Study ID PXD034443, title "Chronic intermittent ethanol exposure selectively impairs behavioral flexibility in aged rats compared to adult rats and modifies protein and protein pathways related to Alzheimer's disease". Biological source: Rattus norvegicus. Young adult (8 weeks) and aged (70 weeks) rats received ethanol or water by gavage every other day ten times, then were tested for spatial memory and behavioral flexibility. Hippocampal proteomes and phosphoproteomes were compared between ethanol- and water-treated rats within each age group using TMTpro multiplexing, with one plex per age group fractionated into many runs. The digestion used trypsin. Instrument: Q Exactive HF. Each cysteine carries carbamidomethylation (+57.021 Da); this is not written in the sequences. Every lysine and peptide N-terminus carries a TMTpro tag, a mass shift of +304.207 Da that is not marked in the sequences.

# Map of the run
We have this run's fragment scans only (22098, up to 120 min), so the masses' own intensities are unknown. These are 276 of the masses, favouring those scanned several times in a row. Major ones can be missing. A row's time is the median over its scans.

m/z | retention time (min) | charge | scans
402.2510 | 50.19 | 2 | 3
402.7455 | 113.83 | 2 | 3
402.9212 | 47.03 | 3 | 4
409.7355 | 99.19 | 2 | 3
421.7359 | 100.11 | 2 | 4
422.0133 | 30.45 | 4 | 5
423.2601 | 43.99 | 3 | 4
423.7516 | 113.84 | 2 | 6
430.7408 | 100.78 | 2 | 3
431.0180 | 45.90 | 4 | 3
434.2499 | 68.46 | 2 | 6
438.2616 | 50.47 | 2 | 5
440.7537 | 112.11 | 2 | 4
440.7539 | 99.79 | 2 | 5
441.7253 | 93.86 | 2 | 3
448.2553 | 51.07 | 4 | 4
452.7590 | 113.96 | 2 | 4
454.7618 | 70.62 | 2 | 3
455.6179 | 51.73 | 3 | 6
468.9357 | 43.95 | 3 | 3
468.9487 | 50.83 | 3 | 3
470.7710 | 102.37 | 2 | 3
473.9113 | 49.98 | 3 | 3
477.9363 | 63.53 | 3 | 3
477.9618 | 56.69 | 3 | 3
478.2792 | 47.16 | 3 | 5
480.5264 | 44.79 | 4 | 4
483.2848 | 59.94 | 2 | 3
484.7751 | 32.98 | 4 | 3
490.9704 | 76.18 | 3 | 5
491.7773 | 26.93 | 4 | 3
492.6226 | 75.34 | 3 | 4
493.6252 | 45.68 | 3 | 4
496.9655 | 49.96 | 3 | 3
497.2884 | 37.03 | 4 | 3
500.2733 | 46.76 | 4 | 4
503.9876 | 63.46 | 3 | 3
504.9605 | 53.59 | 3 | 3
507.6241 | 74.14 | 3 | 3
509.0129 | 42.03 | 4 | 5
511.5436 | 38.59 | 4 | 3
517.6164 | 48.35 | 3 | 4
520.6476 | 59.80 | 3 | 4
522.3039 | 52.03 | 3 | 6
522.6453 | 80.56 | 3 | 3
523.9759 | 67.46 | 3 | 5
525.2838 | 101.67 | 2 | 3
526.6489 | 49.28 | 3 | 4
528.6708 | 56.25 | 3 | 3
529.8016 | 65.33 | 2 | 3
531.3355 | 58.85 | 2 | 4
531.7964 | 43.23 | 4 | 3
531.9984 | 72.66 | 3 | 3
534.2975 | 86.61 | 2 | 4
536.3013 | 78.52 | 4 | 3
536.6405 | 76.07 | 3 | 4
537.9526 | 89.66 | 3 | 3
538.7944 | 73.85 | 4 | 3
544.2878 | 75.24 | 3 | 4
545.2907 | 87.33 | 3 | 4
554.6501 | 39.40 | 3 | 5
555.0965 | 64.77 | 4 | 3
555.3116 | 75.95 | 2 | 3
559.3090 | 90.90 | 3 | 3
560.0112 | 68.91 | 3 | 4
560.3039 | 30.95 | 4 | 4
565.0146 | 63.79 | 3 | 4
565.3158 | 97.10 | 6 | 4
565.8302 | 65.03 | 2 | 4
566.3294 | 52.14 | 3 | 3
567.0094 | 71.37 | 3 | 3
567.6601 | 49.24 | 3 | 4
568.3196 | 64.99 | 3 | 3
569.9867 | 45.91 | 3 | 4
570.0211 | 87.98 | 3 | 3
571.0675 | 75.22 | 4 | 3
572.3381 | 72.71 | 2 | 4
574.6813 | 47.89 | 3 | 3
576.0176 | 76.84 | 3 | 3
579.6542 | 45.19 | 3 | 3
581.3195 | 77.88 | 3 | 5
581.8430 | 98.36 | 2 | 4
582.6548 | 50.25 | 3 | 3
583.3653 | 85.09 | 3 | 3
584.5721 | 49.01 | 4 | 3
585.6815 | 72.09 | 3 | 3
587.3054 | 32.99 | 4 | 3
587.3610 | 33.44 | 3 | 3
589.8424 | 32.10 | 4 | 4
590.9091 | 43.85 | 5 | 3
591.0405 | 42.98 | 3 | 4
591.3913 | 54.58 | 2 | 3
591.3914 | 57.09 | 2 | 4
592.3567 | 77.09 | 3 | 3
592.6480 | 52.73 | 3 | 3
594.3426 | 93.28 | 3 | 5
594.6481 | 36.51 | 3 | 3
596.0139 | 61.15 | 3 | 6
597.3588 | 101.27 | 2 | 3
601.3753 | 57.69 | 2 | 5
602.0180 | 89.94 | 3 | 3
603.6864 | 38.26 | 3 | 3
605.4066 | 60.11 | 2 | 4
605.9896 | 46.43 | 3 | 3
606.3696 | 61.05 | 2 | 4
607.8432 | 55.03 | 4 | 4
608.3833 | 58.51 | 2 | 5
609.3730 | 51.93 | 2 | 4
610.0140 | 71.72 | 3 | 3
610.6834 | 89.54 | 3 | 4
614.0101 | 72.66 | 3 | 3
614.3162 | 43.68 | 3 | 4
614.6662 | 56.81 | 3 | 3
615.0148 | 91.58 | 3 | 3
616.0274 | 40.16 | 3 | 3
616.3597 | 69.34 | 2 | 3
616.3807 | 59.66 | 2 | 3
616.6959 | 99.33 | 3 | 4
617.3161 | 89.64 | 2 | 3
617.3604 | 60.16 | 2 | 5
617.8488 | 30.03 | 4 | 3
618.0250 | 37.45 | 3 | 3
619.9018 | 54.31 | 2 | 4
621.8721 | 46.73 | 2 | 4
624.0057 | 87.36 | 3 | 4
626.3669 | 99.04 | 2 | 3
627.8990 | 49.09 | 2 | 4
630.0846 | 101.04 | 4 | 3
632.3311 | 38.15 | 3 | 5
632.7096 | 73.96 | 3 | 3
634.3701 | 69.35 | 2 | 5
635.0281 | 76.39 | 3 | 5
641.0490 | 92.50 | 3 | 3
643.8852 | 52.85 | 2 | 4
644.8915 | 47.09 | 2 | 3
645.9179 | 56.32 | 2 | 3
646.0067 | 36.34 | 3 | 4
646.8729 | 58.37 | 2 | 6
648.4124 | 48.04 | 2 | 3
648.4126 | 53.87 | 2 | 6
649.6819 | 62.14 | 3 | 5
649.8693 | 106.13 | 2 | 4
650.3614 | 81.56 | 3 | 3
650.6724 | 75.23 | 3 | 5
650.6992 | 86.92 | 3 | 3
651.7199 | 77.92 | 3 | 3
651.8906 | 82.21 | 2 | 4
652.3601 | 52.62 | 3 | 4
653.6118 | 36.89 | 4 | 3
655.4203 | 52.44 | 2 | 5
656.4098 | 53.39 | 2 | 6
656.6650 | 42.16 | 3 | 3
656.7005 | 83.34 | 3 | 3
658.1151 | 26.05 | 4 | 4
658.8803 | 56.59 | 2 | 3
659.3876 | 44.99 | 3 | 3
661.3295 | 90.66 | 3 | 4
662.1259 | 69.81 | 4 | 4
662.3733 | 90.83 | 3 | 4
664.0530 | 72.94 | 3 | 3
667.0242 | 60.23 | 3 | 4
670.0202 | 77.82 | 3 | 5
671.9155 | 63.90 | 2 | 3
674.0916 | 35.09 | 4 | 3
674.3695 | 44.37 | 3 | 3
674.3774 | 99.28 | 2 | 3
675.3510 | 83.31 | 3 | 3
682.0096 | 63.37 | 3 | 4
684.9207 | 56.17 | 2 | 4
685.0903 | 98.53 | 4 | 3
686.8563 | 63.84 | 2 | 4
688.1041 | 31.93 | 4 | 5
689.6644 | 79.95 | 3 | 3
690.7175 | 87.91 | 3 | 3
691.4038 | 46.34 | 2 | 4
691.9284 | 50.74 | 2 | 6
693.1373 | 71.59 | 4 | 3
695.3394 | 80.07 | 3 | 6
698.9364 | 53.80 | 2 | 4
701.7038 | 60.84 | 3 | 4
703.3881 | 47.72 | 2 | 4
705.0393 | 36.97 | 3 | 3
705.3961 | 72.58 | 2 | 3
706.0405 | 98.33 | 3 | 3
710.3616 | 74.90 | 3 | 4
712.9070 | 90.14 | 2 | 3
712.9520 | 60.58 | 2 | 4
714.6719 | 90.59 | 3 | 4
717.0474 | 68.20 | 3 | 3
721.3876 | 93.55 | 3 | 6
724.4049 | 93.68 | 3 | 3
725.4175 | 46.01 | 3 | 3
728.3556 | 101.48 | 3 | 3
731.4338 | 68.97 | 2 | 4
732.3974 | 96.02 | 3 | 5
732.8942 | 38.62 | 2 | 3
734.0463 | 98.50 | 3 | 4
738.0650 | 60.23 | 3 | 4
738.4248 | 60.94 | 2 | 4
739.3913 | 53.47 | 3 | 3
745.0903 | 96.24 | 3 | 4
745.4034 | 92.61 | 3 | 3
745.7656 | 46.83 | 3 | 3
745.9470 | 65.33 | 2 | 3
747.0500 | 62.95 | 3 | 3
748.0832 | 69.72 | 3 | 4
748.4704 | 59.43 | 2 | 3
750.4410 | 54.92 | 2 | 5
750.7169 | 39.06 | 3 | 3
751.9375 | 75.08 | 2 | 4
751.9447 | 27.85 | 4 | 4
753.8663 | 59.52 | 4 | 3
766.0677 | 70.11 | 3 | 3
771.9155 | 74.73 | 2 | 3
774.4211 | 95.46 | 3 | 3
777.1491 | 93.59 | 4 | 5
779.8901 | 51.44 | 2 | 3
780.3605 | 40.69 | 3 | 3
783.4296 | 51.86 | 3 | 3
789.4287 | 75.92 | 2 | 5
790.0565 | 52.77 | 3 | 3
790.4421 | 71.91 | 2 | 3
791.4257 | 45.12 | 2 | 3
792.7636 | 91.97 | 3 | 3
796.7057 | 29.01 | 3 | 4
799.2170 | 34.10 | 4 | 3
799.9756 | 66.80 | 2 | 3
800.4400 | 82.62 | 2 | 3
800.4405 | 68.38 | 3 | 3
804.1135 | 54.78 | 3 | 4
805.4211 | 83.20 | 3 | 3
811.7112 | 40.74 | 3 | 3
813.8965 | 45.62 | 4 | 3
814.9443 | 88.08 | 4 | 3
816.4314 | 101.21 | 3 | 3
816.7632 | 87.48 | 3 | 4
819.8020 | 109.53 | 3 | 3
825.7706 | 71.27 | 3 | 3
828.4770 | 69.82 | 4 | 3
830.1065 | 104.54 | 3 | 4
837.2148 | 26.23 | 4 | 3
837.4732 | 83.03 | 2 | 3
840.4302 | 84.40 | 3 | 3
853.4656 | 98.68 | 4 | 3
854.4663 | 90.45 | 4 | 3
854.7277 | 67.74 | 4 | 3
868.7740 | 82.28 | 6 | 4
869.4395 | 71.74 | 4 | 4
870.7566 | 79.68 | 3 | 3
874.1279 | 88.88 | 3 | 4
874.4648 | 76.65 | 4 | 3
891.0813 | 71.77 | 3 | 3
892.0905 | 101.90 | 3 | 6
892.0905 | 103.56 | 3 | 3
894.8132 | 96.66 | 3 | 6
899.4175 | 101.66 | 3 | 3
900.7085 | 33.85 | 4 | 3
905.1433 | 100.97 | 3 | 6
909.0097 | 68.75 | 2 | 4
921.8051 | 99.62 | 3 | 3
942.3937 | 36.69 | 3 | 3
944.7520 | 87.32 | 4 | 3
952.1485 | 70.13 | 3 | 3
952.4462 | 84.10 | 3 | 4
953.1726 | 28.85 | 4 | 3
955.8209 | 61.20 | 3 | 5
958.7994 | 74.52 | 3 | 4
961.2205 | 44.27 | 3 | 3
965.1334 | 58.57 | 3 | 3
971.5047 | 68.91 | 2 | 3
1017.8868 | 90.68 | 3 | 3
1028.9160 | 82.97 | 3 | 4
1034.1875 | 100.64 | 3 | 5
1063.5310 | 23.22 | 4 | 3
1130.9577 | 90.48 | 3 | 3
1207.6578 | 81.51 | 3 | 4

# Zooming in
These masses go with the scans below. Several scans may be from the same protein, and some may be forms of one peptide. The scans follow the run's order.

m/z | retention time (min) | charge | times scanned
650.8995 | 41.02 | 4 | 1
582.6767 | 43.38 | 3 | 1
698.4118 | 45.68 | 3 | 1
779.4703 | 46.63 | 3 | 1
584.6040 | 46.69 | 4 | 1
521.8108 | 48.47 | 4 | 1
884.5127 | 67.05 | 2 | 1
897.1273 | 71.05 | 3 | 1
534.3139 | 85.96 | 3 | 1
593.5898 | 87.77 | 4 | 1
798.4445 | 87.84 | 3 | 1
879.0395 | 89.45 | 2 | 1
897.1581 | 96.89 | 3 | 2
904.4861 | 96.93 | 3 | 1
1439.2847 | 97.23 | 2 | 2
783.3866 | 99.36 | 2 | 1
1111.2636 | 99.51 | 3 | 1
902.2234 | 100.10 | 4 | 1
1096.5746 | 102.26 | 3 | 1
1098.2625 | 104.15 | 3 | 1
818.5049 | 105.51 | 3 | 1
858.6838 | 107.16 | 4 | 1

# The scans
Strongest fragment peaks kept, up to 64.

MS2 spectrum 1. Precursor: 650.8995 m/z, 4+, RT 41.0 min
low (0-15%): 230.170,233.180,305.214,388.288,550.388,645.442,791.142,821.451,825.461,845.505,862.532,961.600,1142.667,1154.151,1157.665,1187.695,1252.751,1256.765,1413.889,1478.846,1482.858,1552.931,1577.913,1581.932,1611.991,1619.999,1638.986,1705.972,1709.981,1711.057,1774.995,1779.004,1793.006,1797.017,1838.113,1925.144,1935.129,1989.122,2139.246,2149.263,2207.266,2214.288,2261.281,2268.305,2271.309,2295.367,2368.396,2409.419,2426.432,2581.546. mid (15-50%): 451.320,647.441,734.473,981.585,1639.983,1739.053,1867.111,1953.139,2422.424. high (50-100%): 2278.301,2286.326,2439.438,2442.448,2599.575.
Annotated peaks: y1 (451.320), y2 (550.388), y3 (647.441), y4 (734.473), y5 (862.532), y6 (961.600), y8 (1187.695), y9 (1619.999), b3 (981.585), b4 (1413.889), b6 (1639.983), b7 (1739.053), b8 (1867.111), y5-NH3 (845.505), a6 (1611.991), a7 (1711.057), whole tag (305.214)
ID: KEDKPEVQSPVK - 0.99
Source protein: (E3-independent) E2 ubiquitin-conjugating enzyme (Ube2o, A0A8I6A0W6)

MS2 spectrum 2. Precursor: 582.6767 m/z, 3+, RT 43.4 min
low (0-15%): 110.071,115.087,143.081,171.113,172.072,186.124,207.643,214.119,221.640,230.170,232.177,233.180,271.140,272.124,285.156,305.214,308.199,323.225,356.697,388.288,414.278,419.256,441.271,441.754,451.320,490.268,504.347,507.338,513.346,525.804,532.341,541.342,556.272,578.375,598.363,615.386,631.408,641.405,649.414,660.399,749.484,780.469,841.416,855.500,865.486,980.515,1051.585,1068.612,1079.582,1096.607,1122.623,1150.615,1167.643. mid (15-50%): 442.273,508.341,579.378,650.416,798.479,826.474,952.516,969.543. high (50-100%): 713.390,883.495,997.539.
Annotated peaks: y1 (451.320), y2 (508.341), y3 (579.378), y4 (650.416), y5 (749.484), b1 (442.273), b1^2 (221.640), b2 (541.342), b3 (598.363), b4 (713.390), b5 (826.474), b6 (883.495), b7 (997.539), b8 (1096.607), b9 (1167.643), b6-H2O (865.486), b7-NH3 (980.515), b7-H2O^2 (490.268), b8-NH3 (1079.582), b9-NH3 (1150.615), a1 (414.278), a2 (513.346), a5 (798.479), a6 (855.500), a7 (969.543), a8 (1068.612), int AA-CO (115.087), int AA (143.081), int LG (171.113), int GN (172.072), int NV-CO (186.124), int NV (214.119), int GNV (271.140), int VGD (272.124), int LGN (285.156), Imm-H (110.071), whole tag (305.214)
ID: HVGDLGNVAAGK - 0.99
Source protein: Superoxide dismutase [Cu-Zn] (Sod1, P07632)

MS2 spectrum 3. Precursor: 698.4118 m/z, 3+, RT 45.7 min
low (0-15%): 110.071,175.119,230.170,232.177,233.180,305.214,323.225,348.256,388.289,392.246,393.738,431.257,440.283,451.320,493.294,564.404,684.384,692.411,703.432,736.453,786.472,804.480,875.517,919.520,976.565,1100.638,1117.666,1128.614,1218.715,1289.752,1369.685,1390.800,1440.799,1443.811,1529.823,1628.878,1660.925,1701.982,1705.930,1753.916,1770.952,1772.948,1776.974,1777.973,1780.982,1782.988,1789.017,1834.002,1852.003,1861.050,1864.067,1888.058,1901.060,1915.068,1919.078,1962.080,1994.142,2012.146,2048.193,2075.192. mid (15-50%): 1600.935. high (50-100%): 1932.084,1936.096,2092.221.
Annotated peaks: y1 (451.320), y2 (564.404), y4 (736.453), y8 (1117.666), y9 (1218.715), y10 (1289.752), y11 (1390.800), y13 (1600.935), y14 (1701.982), b1 (392.246), b2 (493.294), b4 (703.432), b5 (804.480), b6 (875.517), b7 (976.565), b13 (1529.823), y8-NH3 (1100.638), b5-H2O (786.472), precursor-H2O^3 (692.411), whole tag (305.214)
ID: STPLTATPGGR(me)GDLK - 0.85 / something unlisted - 0.15
Source protein: Vesicle transport through interaction with t-SNAREs homolog 1B (Vti1b, P58200)

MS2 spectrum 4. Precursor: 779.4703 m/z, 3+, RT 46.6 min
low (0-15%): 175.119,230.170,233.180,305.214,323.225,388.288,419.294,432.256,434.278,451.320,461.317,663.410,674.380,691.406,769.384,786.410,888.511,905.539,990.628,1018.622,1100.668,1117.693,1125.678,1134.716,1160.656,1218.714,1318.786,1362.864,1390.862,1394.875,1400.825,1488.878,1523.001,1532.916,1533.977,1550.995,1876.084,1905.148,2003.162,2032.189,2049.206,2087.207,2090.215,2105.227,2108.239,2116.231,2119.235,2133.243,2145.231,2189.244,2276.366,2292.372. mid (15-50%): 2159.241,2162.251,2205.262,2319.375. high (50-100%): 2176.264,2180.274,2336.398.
Annotated peaks: y1 (175.119), y4 (432.256), y7 (786.410), y8 (1218.714), b1 (461.317), b3 (691.406), b5 (905.539), b6 (1018.622), b7 (1117.693), y7-NH3 (769.384), b3-NH3 (674.380), b5-NH3 (888.511), b7-NH3 (1100.668), a3 (663.410), a6 (990.628), whole tag (305.214)
ID: RTEITIVKPQESGLR selected as M+1 - 0.90
Source protein: Septin-9 (Septin9, Q9QZR6)

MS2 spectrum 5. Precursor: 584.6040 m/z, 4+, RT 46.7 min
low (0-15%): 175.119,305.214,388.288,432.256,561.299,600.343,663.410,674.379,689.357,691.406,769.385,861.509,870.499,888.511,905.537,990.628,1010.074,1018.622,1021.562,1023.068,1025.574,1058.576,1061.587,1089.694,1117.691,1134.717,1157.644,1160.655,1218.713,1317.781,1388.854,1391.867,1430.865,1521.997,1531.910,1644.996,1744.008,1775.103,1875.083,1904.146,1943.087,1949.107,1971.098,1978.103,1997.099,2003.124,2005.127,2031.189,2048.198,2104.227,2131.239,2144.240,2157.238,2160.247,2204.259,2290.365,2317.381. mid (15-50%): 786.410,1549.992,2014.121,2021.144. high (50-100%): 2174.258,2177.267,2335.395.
Annotated peaks: y1 (175.119), y4 (432.256), y5 (561.299), y6 (689.357), y7 (786.410), y8 (1218.713), y9 (1317.781), y10 (1430.865), y11 (1531.910), y12 (1644.996), y14 (1875.083), b3 (691.406), b5 (905.537), b6 (1018.622), b7 (1117.691), b8 (1549.992), b10 (1775.103), b11 (1904.146), b13 (2048.198), y7-NH3 (769.385), b3-NH3 (674.379), b5-NH3 (888.511), b13-NH3 (2031.189), b14-NH3 (2144.240), a3 (663.410), a6 (990.628), a7 (1089.694), a8 (1521.997), precursor (2335.395), whole tag (305.214)
ID: RTEITIVKPQESGLR - 0.99
Source protein: Septin-9 (Septin9, Q9QZR6)

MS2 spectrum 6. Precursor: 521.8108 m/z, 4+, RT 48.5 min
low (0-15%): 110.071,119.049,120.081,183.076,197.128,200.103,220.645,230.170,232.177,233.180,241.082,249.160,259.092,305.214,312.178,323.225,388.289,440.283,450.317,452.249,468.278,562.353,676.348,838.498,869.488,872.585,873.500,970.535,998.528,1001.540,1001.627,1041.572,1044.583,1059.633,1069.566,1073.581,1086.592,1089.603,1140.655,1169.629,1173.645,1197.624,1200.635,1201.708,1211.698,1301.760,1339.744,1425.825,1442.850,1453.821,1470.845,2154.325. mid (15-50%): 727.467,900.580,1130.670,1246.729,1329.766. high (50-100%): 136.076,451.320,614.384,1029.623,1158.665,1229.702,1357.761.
Annotated peaks: y1 (451.320), y2 (614.384), y3 (727.467), b1 (468.278), b2 (900.580), b3 (1029.623), b4 (1158.665), b5 (1229.702), b6 (1357.761), b7 (1470.845), y4-NH3 (838.498), b4-H2O (1140.655), b5-H2O (1211.698), b6-H2O (1339.744), b7-NH3 (1453.821), a1 (440.283), a2 (872.585), a3 (1001.627), a4 (1130.670), a5 (1201.708), a6 (1329.766), a7 (1442.850), int AQ (200.103), int EE-H2O (241.082), int EE (259.092), int KE (562.353), Imm-Y (136.076), whole tag (305.214)
ID: YKEEAQLYK - 0.99
Source protein: Exocyst complex component 3 (Exoc3, Q62825)

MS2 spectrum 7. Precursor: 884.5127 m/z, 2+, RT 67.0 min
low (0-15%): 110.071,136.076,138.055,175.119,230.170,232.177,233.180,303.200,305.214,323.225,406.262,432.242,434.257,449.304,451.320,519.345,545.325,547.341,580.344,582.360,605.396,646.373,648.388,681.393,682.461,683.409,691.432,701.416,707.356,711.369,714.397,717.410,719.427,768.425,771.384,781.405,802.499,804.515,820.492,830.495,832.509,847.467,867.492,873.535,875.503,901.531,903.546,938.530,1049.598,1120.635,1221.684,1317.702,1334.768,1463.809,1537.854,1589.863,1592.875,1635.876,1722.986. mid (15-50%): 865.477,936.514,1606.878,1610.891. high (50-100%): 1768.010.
Annotated peaks: y1 (451.320), y3 (681.393), y4 (768.425), y5 (865.477), y6 (936.514), y7 (1049.598), y8 (1120.635), y9 (1221.684), y10 (1334.768), b1 (434.257), b2 (547.341), b3 (648.388), b4 (719.427), b5 (832.509), b6 (903.546), b10 (1317.702), y2-H2O (580.344), y5-H2O (847.467), b4-H2O (701.416), a1 (406.262), a2 (519.345), a4 (691.432), a5 (804.515), precursor-H2O^2 (875.503), precursor (1768.010), whole tag (305.214)
ID: EITALAPST(-h2o)M(ox)K - 0.80 / EITALAPS(-h2o)TM(ox)K - 0.10
Source protein: Actin, cytoplasmic 1 (Actb, P60711) (or a close relative)

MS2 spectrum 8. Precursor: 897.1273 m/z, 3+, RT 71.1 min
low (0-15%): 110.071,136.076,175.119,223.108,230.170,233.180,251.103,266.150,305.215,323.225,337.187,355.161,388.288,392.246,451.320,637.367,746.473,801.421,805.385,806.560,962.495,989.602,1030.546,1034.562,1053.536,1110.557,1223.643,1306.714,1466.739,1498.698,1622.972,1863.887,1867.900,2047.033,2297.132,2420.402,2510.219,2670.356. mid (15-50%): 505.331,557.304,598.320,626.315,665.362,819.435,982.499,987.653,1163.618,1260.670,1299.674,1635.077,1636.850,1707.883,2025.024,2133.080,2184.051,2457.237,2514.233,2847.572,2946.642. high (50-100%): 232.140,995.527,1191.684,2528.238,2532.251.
Annotated peaks: y1 (175.119), y2 (232.140), y5 (557.304), y6 (989.602), y8 (1191.684), y9 (1306.714), y10 (1466.739), y12 (1636.850), y13 (1707.883), y16 (2025.024), b1 (392.246), b2 (505.331), b3 (665.362), b5 (819.435), b6 (982.499), b7 (1053.536), b8 (1110.557), b9 (1223.643), b11 (1498.698), b14 (2133.080), b5-H2O (801.421), a3 (637.367), Imm-Y (136.076), whole tag (305.215)
ID: SLCPGYAGLCDAMKPIDGR - 0.99
Source protein: Metabotropic glutamate receptor 5 (Grm5, P31424)

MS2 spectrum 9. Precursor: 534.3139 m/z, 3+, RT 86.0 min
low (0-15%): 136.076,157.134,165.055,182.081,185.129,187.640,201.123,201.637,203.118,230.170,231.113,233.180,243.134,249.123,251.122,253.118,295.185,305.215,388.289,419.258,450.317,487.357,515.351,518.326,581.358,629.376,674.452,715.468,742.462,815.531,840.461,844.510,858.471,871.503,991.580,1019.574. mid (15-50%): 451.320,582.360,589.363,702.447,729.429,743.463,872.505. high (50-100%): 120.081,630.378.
Annotated peaks: y1 (451.320), y2 (582.360), y3 (729.429), y4 (858.471), b2 (515.351), b3 (630.378), b4 (743.463), b5 (872.505), b6 (1019.574), y4-H2O (840.461), a2 (487.357), a4 (715.468), a5 (844.510), a6 (991.580), int IE (243.134), Imm-F (120.081), whole tag (305.215)
ID: PLDIEFMK - 0.50 / PLDLEFMK - 0.50
Source protein: Septin-9 (Septin9, Q9QZR6) (or a close relative)

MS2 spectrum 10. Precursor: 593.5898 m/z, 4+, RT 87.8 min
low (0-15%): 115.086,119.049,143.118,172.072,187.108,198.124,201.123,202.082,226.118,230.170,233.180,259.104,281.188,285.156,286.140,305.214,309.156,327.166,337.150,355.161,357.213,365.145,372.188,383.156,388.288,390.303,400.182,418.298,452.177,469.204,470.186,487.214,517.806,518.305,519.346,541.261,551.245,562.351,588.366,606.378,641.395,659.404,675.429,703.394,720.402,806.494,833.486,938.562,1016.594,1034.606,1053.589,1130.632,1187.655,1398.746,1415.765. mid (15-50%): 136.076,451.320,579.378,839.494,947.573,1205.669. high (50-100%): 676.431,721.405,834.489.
Annotated peaks: y1 (451.320), y2 (579.378), y3 (676.431), y4 (839.494), y5 (938.562), y6 (1053.589), b1 (418.298), b2 (519.346), b3 (606.378), b4 (721.405), b5 (834.489), b6 (947.573), b7 (1034.606), b9 (1205.669), y2-NH3 (562.351), y3-NH3 (659.404), b3-H2O (588.366), b4-H2O (703.394), b7-H2O (1016.594), b8-H2O (1130.632), b9-H2O (1187.655), b11-H2O (1415.765), a1 (390.303), a5 (806.494), int NG (172.072), int PQ-CO (198.124), int LS (201.123), int SN (202.082), int PQ (226.118), int SNG (259.104), int NGI (285.156), int GID (286.140), int LSNG (372.188), int NGID (400.182), Imm-Y (136.076), whole tag (305.214)
ID: ITSDLLSNGIDVYPQK - 0.99
Source protein: Septin-9 (Septin9, Q9QZR6)

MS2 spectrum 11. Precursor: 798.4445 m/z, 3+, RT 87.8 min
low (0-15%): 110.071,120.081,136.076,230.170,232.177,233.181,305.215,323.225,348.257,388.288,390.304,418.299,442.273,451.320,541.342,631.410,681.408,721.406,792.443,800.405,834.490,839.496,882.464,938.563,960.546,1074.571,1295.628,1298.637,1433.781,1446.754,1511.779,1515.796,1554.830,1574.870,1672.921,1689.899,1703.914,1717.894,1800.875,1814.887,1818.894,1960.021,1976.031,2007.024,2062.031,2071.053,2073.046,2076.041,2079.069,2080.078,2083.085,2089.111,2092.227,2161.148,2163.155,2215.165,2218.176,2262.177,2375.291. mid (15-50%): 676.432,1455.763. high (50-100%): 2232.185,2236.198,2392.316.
Against scan 10, the neutral mass is about 21.98 Da heavier. Shared peaks include scan 10's b1, b4, b5, y1, y3, y4 and y5.
Annotated peaks: y1 (451.320), y3 (676.432), y4 (839.496), y5 (938.563), y10 (1446.754), y12 (1672.921), y15 (1976.031), b1 (418.299), b4 (721.406), b5 (834.490), b11 (1455.763), b12 (1554.830), b13 (1717.894), a1 (390.304), a13 (1689.899), precursor-H2O^3 (792.443), Imm-Y (136.076), whole tag (305.215)
ID: ITSDLLSNGIDVYPQK with a sodium ion in place of a proton (+21.982 Da); the site is not settled - 0.90
Source protein: Septin-9 (Septin9, Q9QZR6)

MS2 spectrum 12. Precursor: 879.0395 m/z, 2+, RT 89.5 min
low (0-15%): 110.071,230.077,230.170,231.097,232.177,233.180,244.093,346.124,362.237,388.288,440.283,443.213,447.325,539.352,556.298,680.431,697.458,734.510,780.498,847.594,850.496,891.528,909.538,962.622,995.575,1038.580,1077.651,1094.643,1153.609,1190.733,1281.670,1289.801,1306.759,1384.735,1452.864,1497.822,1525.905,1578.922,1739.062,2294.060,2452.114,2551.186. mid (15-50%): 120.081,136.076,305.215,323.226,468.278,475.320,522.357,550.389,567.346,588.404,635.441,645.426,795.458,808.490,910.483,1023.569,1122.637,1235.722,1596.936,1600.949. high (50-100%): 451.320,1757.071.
Annotated peaks: y1 (451.320), y2 (522.357), y3 (635.441), y4 (734.510), y5 (847.594), y6 (962.622), y7 (1077.651), y8 (1190.733), y9 (1289.801), b1 (468.278), b2 (567.346), b3 (680.431), b4 (795.458), b5 (910.483), b6 (1023.569), b7 (1122.637), b8 (1235.722), b9 (1306.759), a1 (440.283), a2 (539.352), a6 (995.575), a7 (1094.643), precursor (1757.071), int VLDD (443.213), Imm-Y (136.076), whole tag (305.215)
ID: YVLDDLVIAK - 0.99
Source protein: Exocyst complex component 3 (Exoc3, Q62825)

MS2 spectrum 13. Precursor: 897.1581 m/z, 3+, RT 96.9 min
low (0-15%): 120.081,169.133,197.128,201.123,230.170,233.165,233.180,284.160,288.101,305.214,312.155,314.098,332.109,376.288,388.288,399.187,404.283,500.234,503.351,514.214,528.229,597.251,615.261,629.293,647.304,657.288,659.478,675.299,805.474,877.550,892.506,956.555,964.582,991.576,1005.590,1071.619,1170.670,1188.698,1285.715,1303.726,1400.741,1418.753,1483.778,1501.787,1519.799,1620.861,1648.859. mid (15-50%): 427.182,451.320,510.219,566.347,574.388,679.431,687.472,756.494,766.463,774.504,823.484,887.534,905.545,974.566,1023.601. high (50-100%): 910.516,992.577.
Annotated peaks: y1 (451.320), y2 (566.347), y3 (679.431), y4 (766.463), y5 (823.484), y6 (910.516), y7 (1023.601), y8 (1170.670), b1 (404.283), b2 (503.351), b3 (574.388), b4 (687.472), b5 (774.504), b6 (905.545), b7 (992.577), b9 (1188.698), b10 (1303.726), b11 (1418.753), b12 (1519.799), y5-H2O (805.474), y6-H2O (892.506), y7-H2O (1005.590), b5-H2O (756.494), b6-H2O (887.534), b7-H2O (974.566), b8-H2O (1071.619), b10-H2O (1285.715), b11-H2O (1400.741), b13-H2O (1648.859), a1 (376.288), a4 (659.478), a6 (877.550), a7 (964.582), int PV-CO (169.133), int PV (197.128), int LS (201.123), int SPV (284.160), int PVD (312.155), int DDT-H2O (314.098), int DDT (332.109), int SPVD (399.187), int PVDD (427.182), int PVDDT (528.229), int PVDDTF (675.299), Imm-F (120.081), whole tag (305.214)
ID: VVALSMSPVDDTFISGSLDK - 0.99
Source protein: WD repeat-containing protein 82 (Wdr82, M0R565)

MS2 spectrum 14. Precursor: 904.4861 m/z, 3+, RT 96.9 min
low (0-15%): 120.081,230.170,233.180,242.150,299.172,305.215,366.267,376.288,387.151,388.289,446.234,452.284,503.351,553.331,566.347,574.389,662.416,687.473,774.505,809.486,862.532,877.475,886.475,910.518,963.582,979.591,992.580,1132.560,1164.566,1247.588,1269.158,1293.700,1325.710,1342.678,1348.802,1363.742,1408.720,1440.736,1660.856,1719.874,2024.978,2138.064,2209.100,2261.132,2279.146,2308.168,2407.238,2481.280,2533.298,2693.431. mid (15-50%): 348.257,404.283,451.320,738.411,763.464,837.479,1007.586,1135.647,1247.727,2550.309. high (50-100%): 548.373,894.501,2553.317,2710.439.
Against scan 13, this peptide measures about 21.98 Da heavier. Shared peaks include scan 13's b2, b3, b4, b5, b7, y1, y2 and y6. Moved by the same mass: scan 13's b10 to 1325.710, b11 to 1440.736.
Annotated peaks: y1 (451.320), y2 (566.347), y6 (910.518), y13 (1719.874), y16 (2024.978), y17 (2138.064), y18 (2209.100), y19 (2308.168), b1 (404.283), b2 (503.351), b3 (574.389), b4 (687.473), b5 (774.505), b7 (992.580), b10 (1325.710), b11 (1440.736), b19 (2261.132), a1 (376.288), Imm-F (120.081), whole tag (305.215)
ID: VVALSMSPVDDTFISGSLDK and a sodium ion in place of a proton (+21.982 Da), position not fixed by the fragments - 0.90
Source protein: WD repeat-containing protein 82 (Wdr82, M0R565)

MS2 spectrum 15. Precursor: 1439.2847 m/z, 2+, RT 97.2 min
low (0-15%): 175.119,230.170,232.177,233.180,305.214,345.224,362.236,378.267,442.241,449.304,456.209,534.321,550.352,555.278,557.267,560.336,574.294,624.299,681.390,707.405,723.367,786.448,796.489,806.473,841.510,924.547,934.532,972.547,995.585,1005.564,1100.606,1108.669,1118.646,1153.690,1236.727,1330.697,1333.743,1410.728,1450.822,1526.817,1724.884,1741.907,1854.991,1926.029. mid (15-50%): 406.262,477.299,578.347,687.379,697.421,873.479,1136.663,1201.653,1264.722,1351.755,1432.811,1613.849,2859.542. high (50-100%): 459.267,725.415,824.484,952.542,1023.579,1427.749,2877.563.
Annotated peaks: y1 (175.119), y3 (345.224), y4 (459.267), y5 (574.294), y6 (687.379), y7 (786.448), y8 (873.479), y9 (972.547), y10 (1100.606), y11 (1201.653), y12 (1330.697), y13 (1427.749), y14 (1526.817), y15 (1613.849), y16 (1741.907), y17 (1854.991), y18 (1926.029), b1 (406.262), b2 (477.299), b3 (578.347), b4 (725.415), b5 (824.484), b6 (952.542), b7 (1023.579), b8 (1136.663), b9 (1264.722), b10 (1351.755), b11 (1450.822), y4-NH3 (442.241), y5-NH3 (557.267), y13-NH3 (1410.728), y16-NH3 (1724.884), b3-H2O (560.336), b4-H2O (707.405), b5-H2O (806.473), b6-H2O (934.532), b7-H2O (1005.564), b8-H2O (1118.646), b10-H2O (1333.743), b11-H2O (1432.811), a1 (378.267), a2 (449.304), a3 (550.352), a4 (697.421), a5 (796.489), a6 (924.547), a7 (995.585), a8 (1108.669), a9 (1236.727), precursor (2877.563), int PETQ (456.209), int PETQV (555.278), whole tag (305.214)
ID: TATFVQALQSVPETQVSVLDNGLR - 0.99
Source protein: Cytochrome b-c1 complex subunit 1, mitochondrial (Uqcrc1, Q68FY0)

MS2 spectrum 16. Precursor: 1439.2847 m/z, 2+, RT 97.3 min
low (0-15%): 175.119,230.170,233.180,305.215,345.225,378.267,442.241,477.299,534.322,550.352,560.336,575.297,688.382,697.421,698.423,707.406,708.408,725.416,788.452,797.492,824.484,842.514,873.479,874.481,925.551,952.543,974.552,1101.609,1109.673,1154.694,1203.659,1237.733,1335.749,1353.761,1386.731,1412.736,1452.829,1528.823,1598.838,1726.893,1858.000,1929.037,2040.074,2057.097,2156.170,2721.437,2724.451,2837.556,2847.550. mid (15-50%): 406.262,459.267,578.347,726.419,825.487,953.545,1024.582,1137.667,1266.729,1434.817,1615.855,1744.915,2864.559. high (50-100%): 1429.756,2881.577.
The same precursor as scan 15 and at about the same time. Recurring here: scan 15's b3, b4, b5, b6, y1, y3, y4 and y8.
Annotated peaks: y1 (175.119), y3 (345.225), y4 (459.267), y8 (873.479), b1 (406.262), b2 (477.299), b3 (578.347), b4 (725.416), b5 (824.484), b6 (952.543), y4-NH3 (442.241), b3-H2O (560.336), b4-H2O (707.406), a1 (378.267), a3 (550.352), a4 (697.421), whole tag (305.215)
ID: TATFVQALQSVPETQVSVLDNGLR - 0.90
Source protein: Cytochrome b-c1 complex subunit 1, mitochondrial (Uqcrc1, Q68FY0)

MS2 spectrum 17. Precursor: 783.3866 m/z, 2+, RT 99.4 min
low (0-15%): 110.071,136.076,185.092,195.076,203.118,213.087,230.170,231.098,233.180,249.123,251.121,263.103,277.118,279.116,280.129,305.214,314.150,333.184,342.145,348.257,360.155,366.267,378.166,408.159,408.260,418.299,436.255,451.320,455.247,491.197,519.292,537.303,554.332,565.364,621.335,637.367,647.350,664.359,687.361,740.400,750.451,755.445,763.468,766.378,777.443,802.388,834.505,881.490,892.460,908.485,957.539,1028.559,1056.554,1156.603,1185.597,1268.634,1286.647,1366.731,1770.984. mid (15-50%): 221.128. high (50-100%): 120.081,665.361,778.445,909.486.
Annotated peaks: y2 (280.129), b1 (436.255), b2 (537.303), b3 (665.361), b4 (778.445), b5 (909.486), b6 (1056.554), b7 (1185.597), b8 (1286.647), y2-NH3 (263.103), b2-H2O (519.292), b3-H2O (647.350), b5-NH3 (892.460), b8-H2O (1268.634), a1 (408.260), a3 (637.367), a4 (750.451), a5 (881.490), a6 (1028.559), int ET-H2O (213.087), int TF-CO (221.128), int ET (231.098), int TF (249.123), int MF-CO (251.121), int FE (277.118), int MF (279.116), int FET-H2O (360.155), int FET (378.166), int MFE (408.159), Imm-F (120.081), whole tag (305.214)
ID: MTQIMFETFN - 0.99
Source protein: Actin, cytoplasmic 1 (Actb, P60711) (or a close relative)

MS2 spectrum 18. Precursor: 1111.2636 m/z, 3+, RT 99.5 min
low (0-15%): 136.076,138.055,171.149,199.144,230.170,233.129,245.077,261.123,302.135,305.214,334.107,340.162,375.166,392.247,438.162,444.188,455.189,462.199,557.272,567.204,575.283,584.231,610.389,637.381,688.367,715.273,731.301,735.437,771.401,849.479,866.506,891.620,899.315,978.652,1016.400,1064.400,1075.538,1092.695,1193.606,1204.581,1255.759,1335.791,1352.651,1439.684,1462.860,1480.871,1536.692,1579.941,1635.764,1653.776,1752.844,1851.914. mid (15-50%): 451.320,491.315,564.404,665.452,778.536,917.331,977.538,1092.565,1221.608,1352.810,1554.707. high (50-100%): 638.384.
Annotated peaks: y1 (451.320), y2 (564.404), y3 (665.452), y4 (778.536), y5 (891.620), y6 (978.652), y7 (1092.695), y8 (1255.759), y9 (1352.810), y10 (1480.871), y11 (1579.941), b1 (392.247), b2 (491.315), b3 (638.384), b4 (735.437), b5 (849.479), b6 (977.538), b7 (1092.565), b8 (1221.608), b9 (1352.651), b10 (1439.684), b11 (1554.707), b12 (1653.776), b13 (1752.844), b14 (1851.914), y9-NH3 (1335.791), y10-H2O (1462.860), b7-NH3 (1075.538), b8-NH3 (1204.581), b11-H2O (1536.692), b12-H2O (1635.764), a3 (610.389), a8 (1193.606), int VV-CO (171.149), int VV (199.144), int PY-CO (233.129), int DE (245.077), int PY (261.123), int SDV (302.135), int MSD (334.107), int PNQ (340.162), int PYN (375.166), int PNQD (455.189), int PYNS (462.199), int PYNSL (575.283), int PNQDE (584.231), int PYNSLL (688.367), int PNQDEM (715.273), Imm-Y (136.076), whole tag (305.214)
ID: SVFPNQDEMSDVVVQPYNSLLTLK - 0.99
Source protein: Tubulin gamma-1 chain (Tubg1, P83888)

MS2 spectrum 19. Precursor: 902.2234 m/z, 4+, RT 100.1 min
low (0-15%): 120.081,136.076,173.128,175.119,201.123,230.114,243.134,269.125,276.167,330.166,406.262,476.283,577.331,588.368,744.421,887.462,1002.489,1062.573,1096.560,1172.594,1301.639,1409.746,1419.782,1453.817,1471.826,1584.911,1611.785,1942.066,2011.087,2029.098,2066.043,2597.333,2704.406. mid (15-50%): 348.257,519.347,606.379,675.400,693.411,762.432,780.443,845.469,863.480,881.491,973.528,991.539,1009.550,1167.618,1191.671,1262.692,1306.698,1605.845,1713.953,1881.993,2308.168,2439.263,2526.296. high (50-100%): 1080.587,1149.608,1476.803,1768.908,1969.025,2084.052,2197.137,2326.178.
Annotated peaks: none made
ID: no reliable match

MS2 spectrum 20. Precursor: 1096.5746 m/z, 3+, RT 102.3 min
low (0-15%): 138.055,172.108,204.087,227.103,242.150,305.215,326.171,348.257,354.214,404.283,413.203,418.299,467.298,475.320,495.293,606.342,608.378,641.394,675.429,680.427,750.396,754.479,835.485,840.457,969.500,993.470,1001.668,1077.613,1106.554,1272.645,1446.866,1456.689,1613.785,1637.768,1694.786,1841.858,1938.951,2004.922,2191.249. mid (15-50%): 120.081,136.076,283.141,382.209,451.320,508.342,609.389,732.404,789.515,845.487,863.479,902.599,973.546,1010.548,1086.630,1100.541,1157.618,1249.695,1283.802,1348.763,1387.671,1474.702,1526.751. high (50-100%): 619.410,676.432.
Annotated peaks: y1 (451.320), y3 (619.410), y4 (676.432), y5 (789.515), y6 (902.599), y7 (1001.668), y10 (1283.802), y11 (1446.866), b1 (404.283), b3 (606.342), b5 (750.396), b6 (863.479), b7 (1010.548), b8 (1157.618), b9 (1272.645), b10 (1387.671), b11 (1474.702), b12 (1637.768), b13 (1694.786), b14 (1841.858), b15 (2004.922), b11-H2O (1456.689), a6 (835.485), int PGQ (283.141), int PGQV (382.209), int PGQVL (495.293), int PGQVLI (608.378), Imm-F (120.081), Imm-Y (136.076), whole tag (305.215)
ID: VSDSGLFFDDSYGFYPGQVLIGPAK - 0.99
Source protein: (E3-independent) E2 ubiquitin-conjugating enzyme (Ube2o, A0A8I6A0W6)

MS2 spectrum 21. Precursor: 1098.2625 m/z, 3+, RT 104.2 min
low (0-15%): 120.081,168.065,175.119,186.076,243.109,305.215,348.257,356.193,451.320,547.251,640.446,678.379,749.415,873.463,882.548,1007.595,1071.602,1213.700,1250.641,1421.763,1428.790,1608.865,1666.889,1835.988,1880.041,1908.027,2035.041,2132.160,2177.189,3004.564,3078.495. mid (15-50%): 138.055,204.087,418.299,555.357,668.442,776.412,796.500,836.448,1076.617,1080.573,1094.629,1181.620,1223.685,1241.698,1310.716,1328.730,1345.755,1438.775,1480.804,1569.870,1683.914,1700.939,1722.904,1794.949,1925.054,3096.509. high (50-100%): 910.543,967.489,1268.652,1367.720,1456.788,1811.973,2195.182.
Annotated peaks: y1 (175.119), y6 (678.379), y7 (749.415), y8 (836.448), y9 (967.489), y10 (1080.573), y11 (1181.620), y12 (1268.652), y13 (1367.720), y14 (1480.804), y15 (1608.865), y16 (1722.904), y17 (1835.988), b1 (418.299), b2 (555.357), b3 (668.442), b4 (796.500), b5 (910.543), b6 (1007.595), b7 (1094.629), b8 (1241.698), b9 (1328.730), b10 (1456.788), b11 (1569.870), b12 (1683.914), b13 (1811.973), b14 (1925.054), b25 (3004.564), y12-H2O (1250.641), b7-H2O (1076.617), b8-H2O (1223.685), b9-H2O (1310.716), b10-H2O (1438.775), b12-NH3 (1666.889), b13-NH3 (1794.949), b14-NH3 (1908.027), b17-NH3 (2195.182), a3 (640.446), a5 (882.548), a8 (1213.700), a10 (1428.790), int QN (243.109), int IQN (356.193), int PSFSQ (547.251), Imm-F (120.081), whole tag (305.215)
ID: LHIQNPSFSQINQLVSTIMSASTTTLR selected as M+1 - 0.99
Source protein: Tubulin gamma-1 chain (Tubg1, P83888)

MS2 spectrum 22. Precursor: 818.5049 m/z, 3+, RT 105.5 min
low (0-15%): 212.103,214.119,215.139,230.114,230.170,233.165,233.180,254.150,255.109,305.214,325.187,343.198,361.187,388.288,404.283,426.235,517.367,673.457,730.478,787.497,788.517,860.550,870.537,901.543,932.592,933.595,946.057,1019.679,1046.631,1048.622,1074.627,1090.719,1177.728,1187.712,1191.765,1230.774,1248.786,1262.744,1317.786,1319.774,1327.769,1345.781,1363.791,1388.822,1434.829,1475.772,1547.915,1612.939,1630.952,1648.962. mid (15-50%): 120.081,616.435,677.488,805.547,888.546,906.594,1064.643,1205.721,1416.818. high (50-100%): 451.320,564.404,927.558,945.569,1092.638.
Annotated peaks: y1 (451.320), y2 (564.404), y3 (677.488), y4 (805.547), y5 (906.594), y6 (1019.679), y7 (1090.719), y8 (1191.765), y9 (1248.786), b1 (404.283), b2 (517.367), b3 (616.435), b4 (673.457), b5 (730.478), b6 (787.497), b7 (888.546), b8 (945.569), b9 (1092.638), b10 (1205.721), b11 (1262.744), b12 (1363.791), b13 (1434.829), b14 (1547.915), b15 (1648.962), y4-NH3 (788.517), y9-H2O (1230.774), b7-H2O (870.537), b8-H2O (927.558), b9-H2O (1074.627), b10-H2O (1187.712), b12-H2O (1345.781), b13-H2O (1416.818), b15-H2O (1630.952), a7 (860.550), a9 (1064.643), a10 (1177.728), int TQ-H2O (212.103), int VGG (214.119), int LT (215.139), int TQ (230.114), int LTQ-H2O (325.187), int LTQ (343.198), Imm-F (120.081), whole tag (305.214)
ID: VLVGGGTGFIGTALTQLLK - 0.99
Source protein: Similar to HCDI protein (Predicted), isoform CRA_c (RGD1309307_predicted, A6KH62)

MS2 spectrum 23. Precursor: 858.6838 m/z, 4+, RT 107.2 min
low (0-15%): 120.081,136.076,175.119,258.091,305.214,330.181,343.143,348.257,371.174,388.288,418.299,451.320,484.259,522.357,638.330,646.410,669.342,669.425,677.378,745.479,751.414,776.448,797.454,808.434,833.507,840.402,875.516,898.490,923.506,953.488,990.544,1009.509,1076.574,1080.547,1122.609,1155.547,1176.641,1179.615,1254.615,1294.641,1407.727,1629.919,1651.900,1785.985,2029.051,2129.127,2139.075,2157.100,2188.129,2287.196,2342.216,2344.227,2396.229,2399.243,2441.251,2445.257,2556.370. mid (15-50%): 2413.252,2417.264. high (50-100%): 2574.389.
Annotated peaks: y1 (451.320), y2 (522.357), y3 (669.425), y5 (898.490), b2 (638.330), b3 (751.414), b4 (808.434), b6 (1009.509), b7 (1080.547), b8 (1179.615), b9 (1294.641), b10 (1407.727), Imm-F (120.081), Imm-Y (136.076), whole tag (305.214)
ID: WM(ox)LGSNAVDIICVTVEDYFNDFAK - 0.90
Source protein: Exocyst complex component 3 (Exoc3, Q62825)

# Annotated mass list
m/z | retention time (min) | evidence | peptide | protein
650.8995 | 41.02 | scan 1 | KEDKPEVQSPVK | Ube2o
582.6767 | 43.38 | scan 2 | HVGDLGNVAAGK | Sod1
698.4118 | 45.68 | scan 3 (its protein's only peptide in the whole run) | STPLTATPGGR(me)GDLK | Vti1b (rests on one peptide)
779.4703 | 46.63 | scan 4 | RTEITIVKPQESGLR selected as M+1 | Septin9
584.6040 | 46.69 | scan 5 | RTEITIVKPQESGLR | Septin9
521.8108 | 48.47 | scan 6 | YKEEAQLYK | Exoc3
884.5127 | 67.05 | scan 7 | EITALAPST(-h2o)M(ox)K (site uncertain) | Actb (or a close relative)
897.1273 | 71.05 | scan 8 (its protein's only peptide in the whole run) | SLCPGYAGLCDAMKPIDGR | Grm5 (rests on one peptide)
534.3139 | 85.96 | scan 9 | PLDIEFMK (I or L uncertain) | Septin9 (or a close relative)
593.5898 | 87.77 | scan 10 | ITSDLLSNGIDVYPQK | Septin9
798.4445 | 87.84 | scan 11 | ITSDLLSNGIDVYPQK + a sodium ion in place of a proton (+21.982 Da) (site open) | Septin9
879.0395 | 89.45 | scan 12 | YVLDDLVIAK | Exoc3
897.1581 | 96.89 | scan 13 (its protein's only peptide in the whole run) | VVALSMSPVDDTFISGSLDK | Wdr82 (rests on one peptide)
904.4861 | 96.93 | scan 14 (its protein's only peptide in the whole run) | VVALSMSPVDDTFISGSLDK plus a sodium ion in place of a proton (+21.982 Da), site not determined | Wdr82 (rests on one peptide)
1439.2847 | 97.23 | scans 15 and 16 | TATFVQALQSVPETQVSVLDNGLR | Uqcrc1
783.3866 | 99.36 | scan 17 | MTQIMFETFN | Actb (or a close relative)
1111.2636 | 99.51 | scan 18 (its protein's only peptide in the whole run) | SVFPNQDEMSDVVVQPYNSLLTLK | Tubg1 (rests on one peptide)
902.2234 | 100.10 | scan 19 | no label | -
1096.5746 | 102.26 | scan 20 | VSDSGLFFDDSYGFYPGQVLIGPAK | Ube2o
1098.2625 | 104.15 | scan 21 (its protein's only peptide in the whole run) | LHIQNPSFSQINQLVSTIMSASTTTLR selected as M+1 | Tubg1 (rests on one peptide)
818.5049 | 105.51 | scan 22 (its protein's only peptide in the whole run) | VLVGGGTGFIGTALTQLLK | Similar to HCDI protein (Predicted), isoform CRA_c (A6KH62) (rests on one peptide)
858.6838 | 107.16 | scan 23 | WM(ox)LGSNAVDIICVTVEDYFNDFAK | Exoc3

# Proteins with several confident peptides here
- Scans 1 and 20: 2 peptides of (E3-independent) E2 ubiquitin-conjugating enzyme (Ube2o, A0A8I6A0W6). These scans cover residues 245-269 and 888-899 of its 1291 residues.
- Scans 4, 5, 9, 10 and 11: 3 peptides of Septin-9 (Septin9, Q9QZR6). These scans cover residues 132-146, 404-411 and 441-456 of its 564 residues. 1 of the peptides could also come from a close relative.
- Scans 6, 12 and 23: 3 peptides of Exocyst complex component 3 (Exoc3, Q62825). These scans cover residues 295-304, 475-483 and 572-595 of its 755 residues.
- Scans 7 and 17: 2 peptides of Actin, cytoplasmic 1 (Actb, P60711). These scans cover residues 119-128 and 316-326 of its 375 residues. Each could also come from a close relative.
- Scans 18 and 21: 2 peptides of Tubulin gamma-1 chain (Tubg1, P83888). These scans cover residues 170-193 and 218-244 of its 451 residues.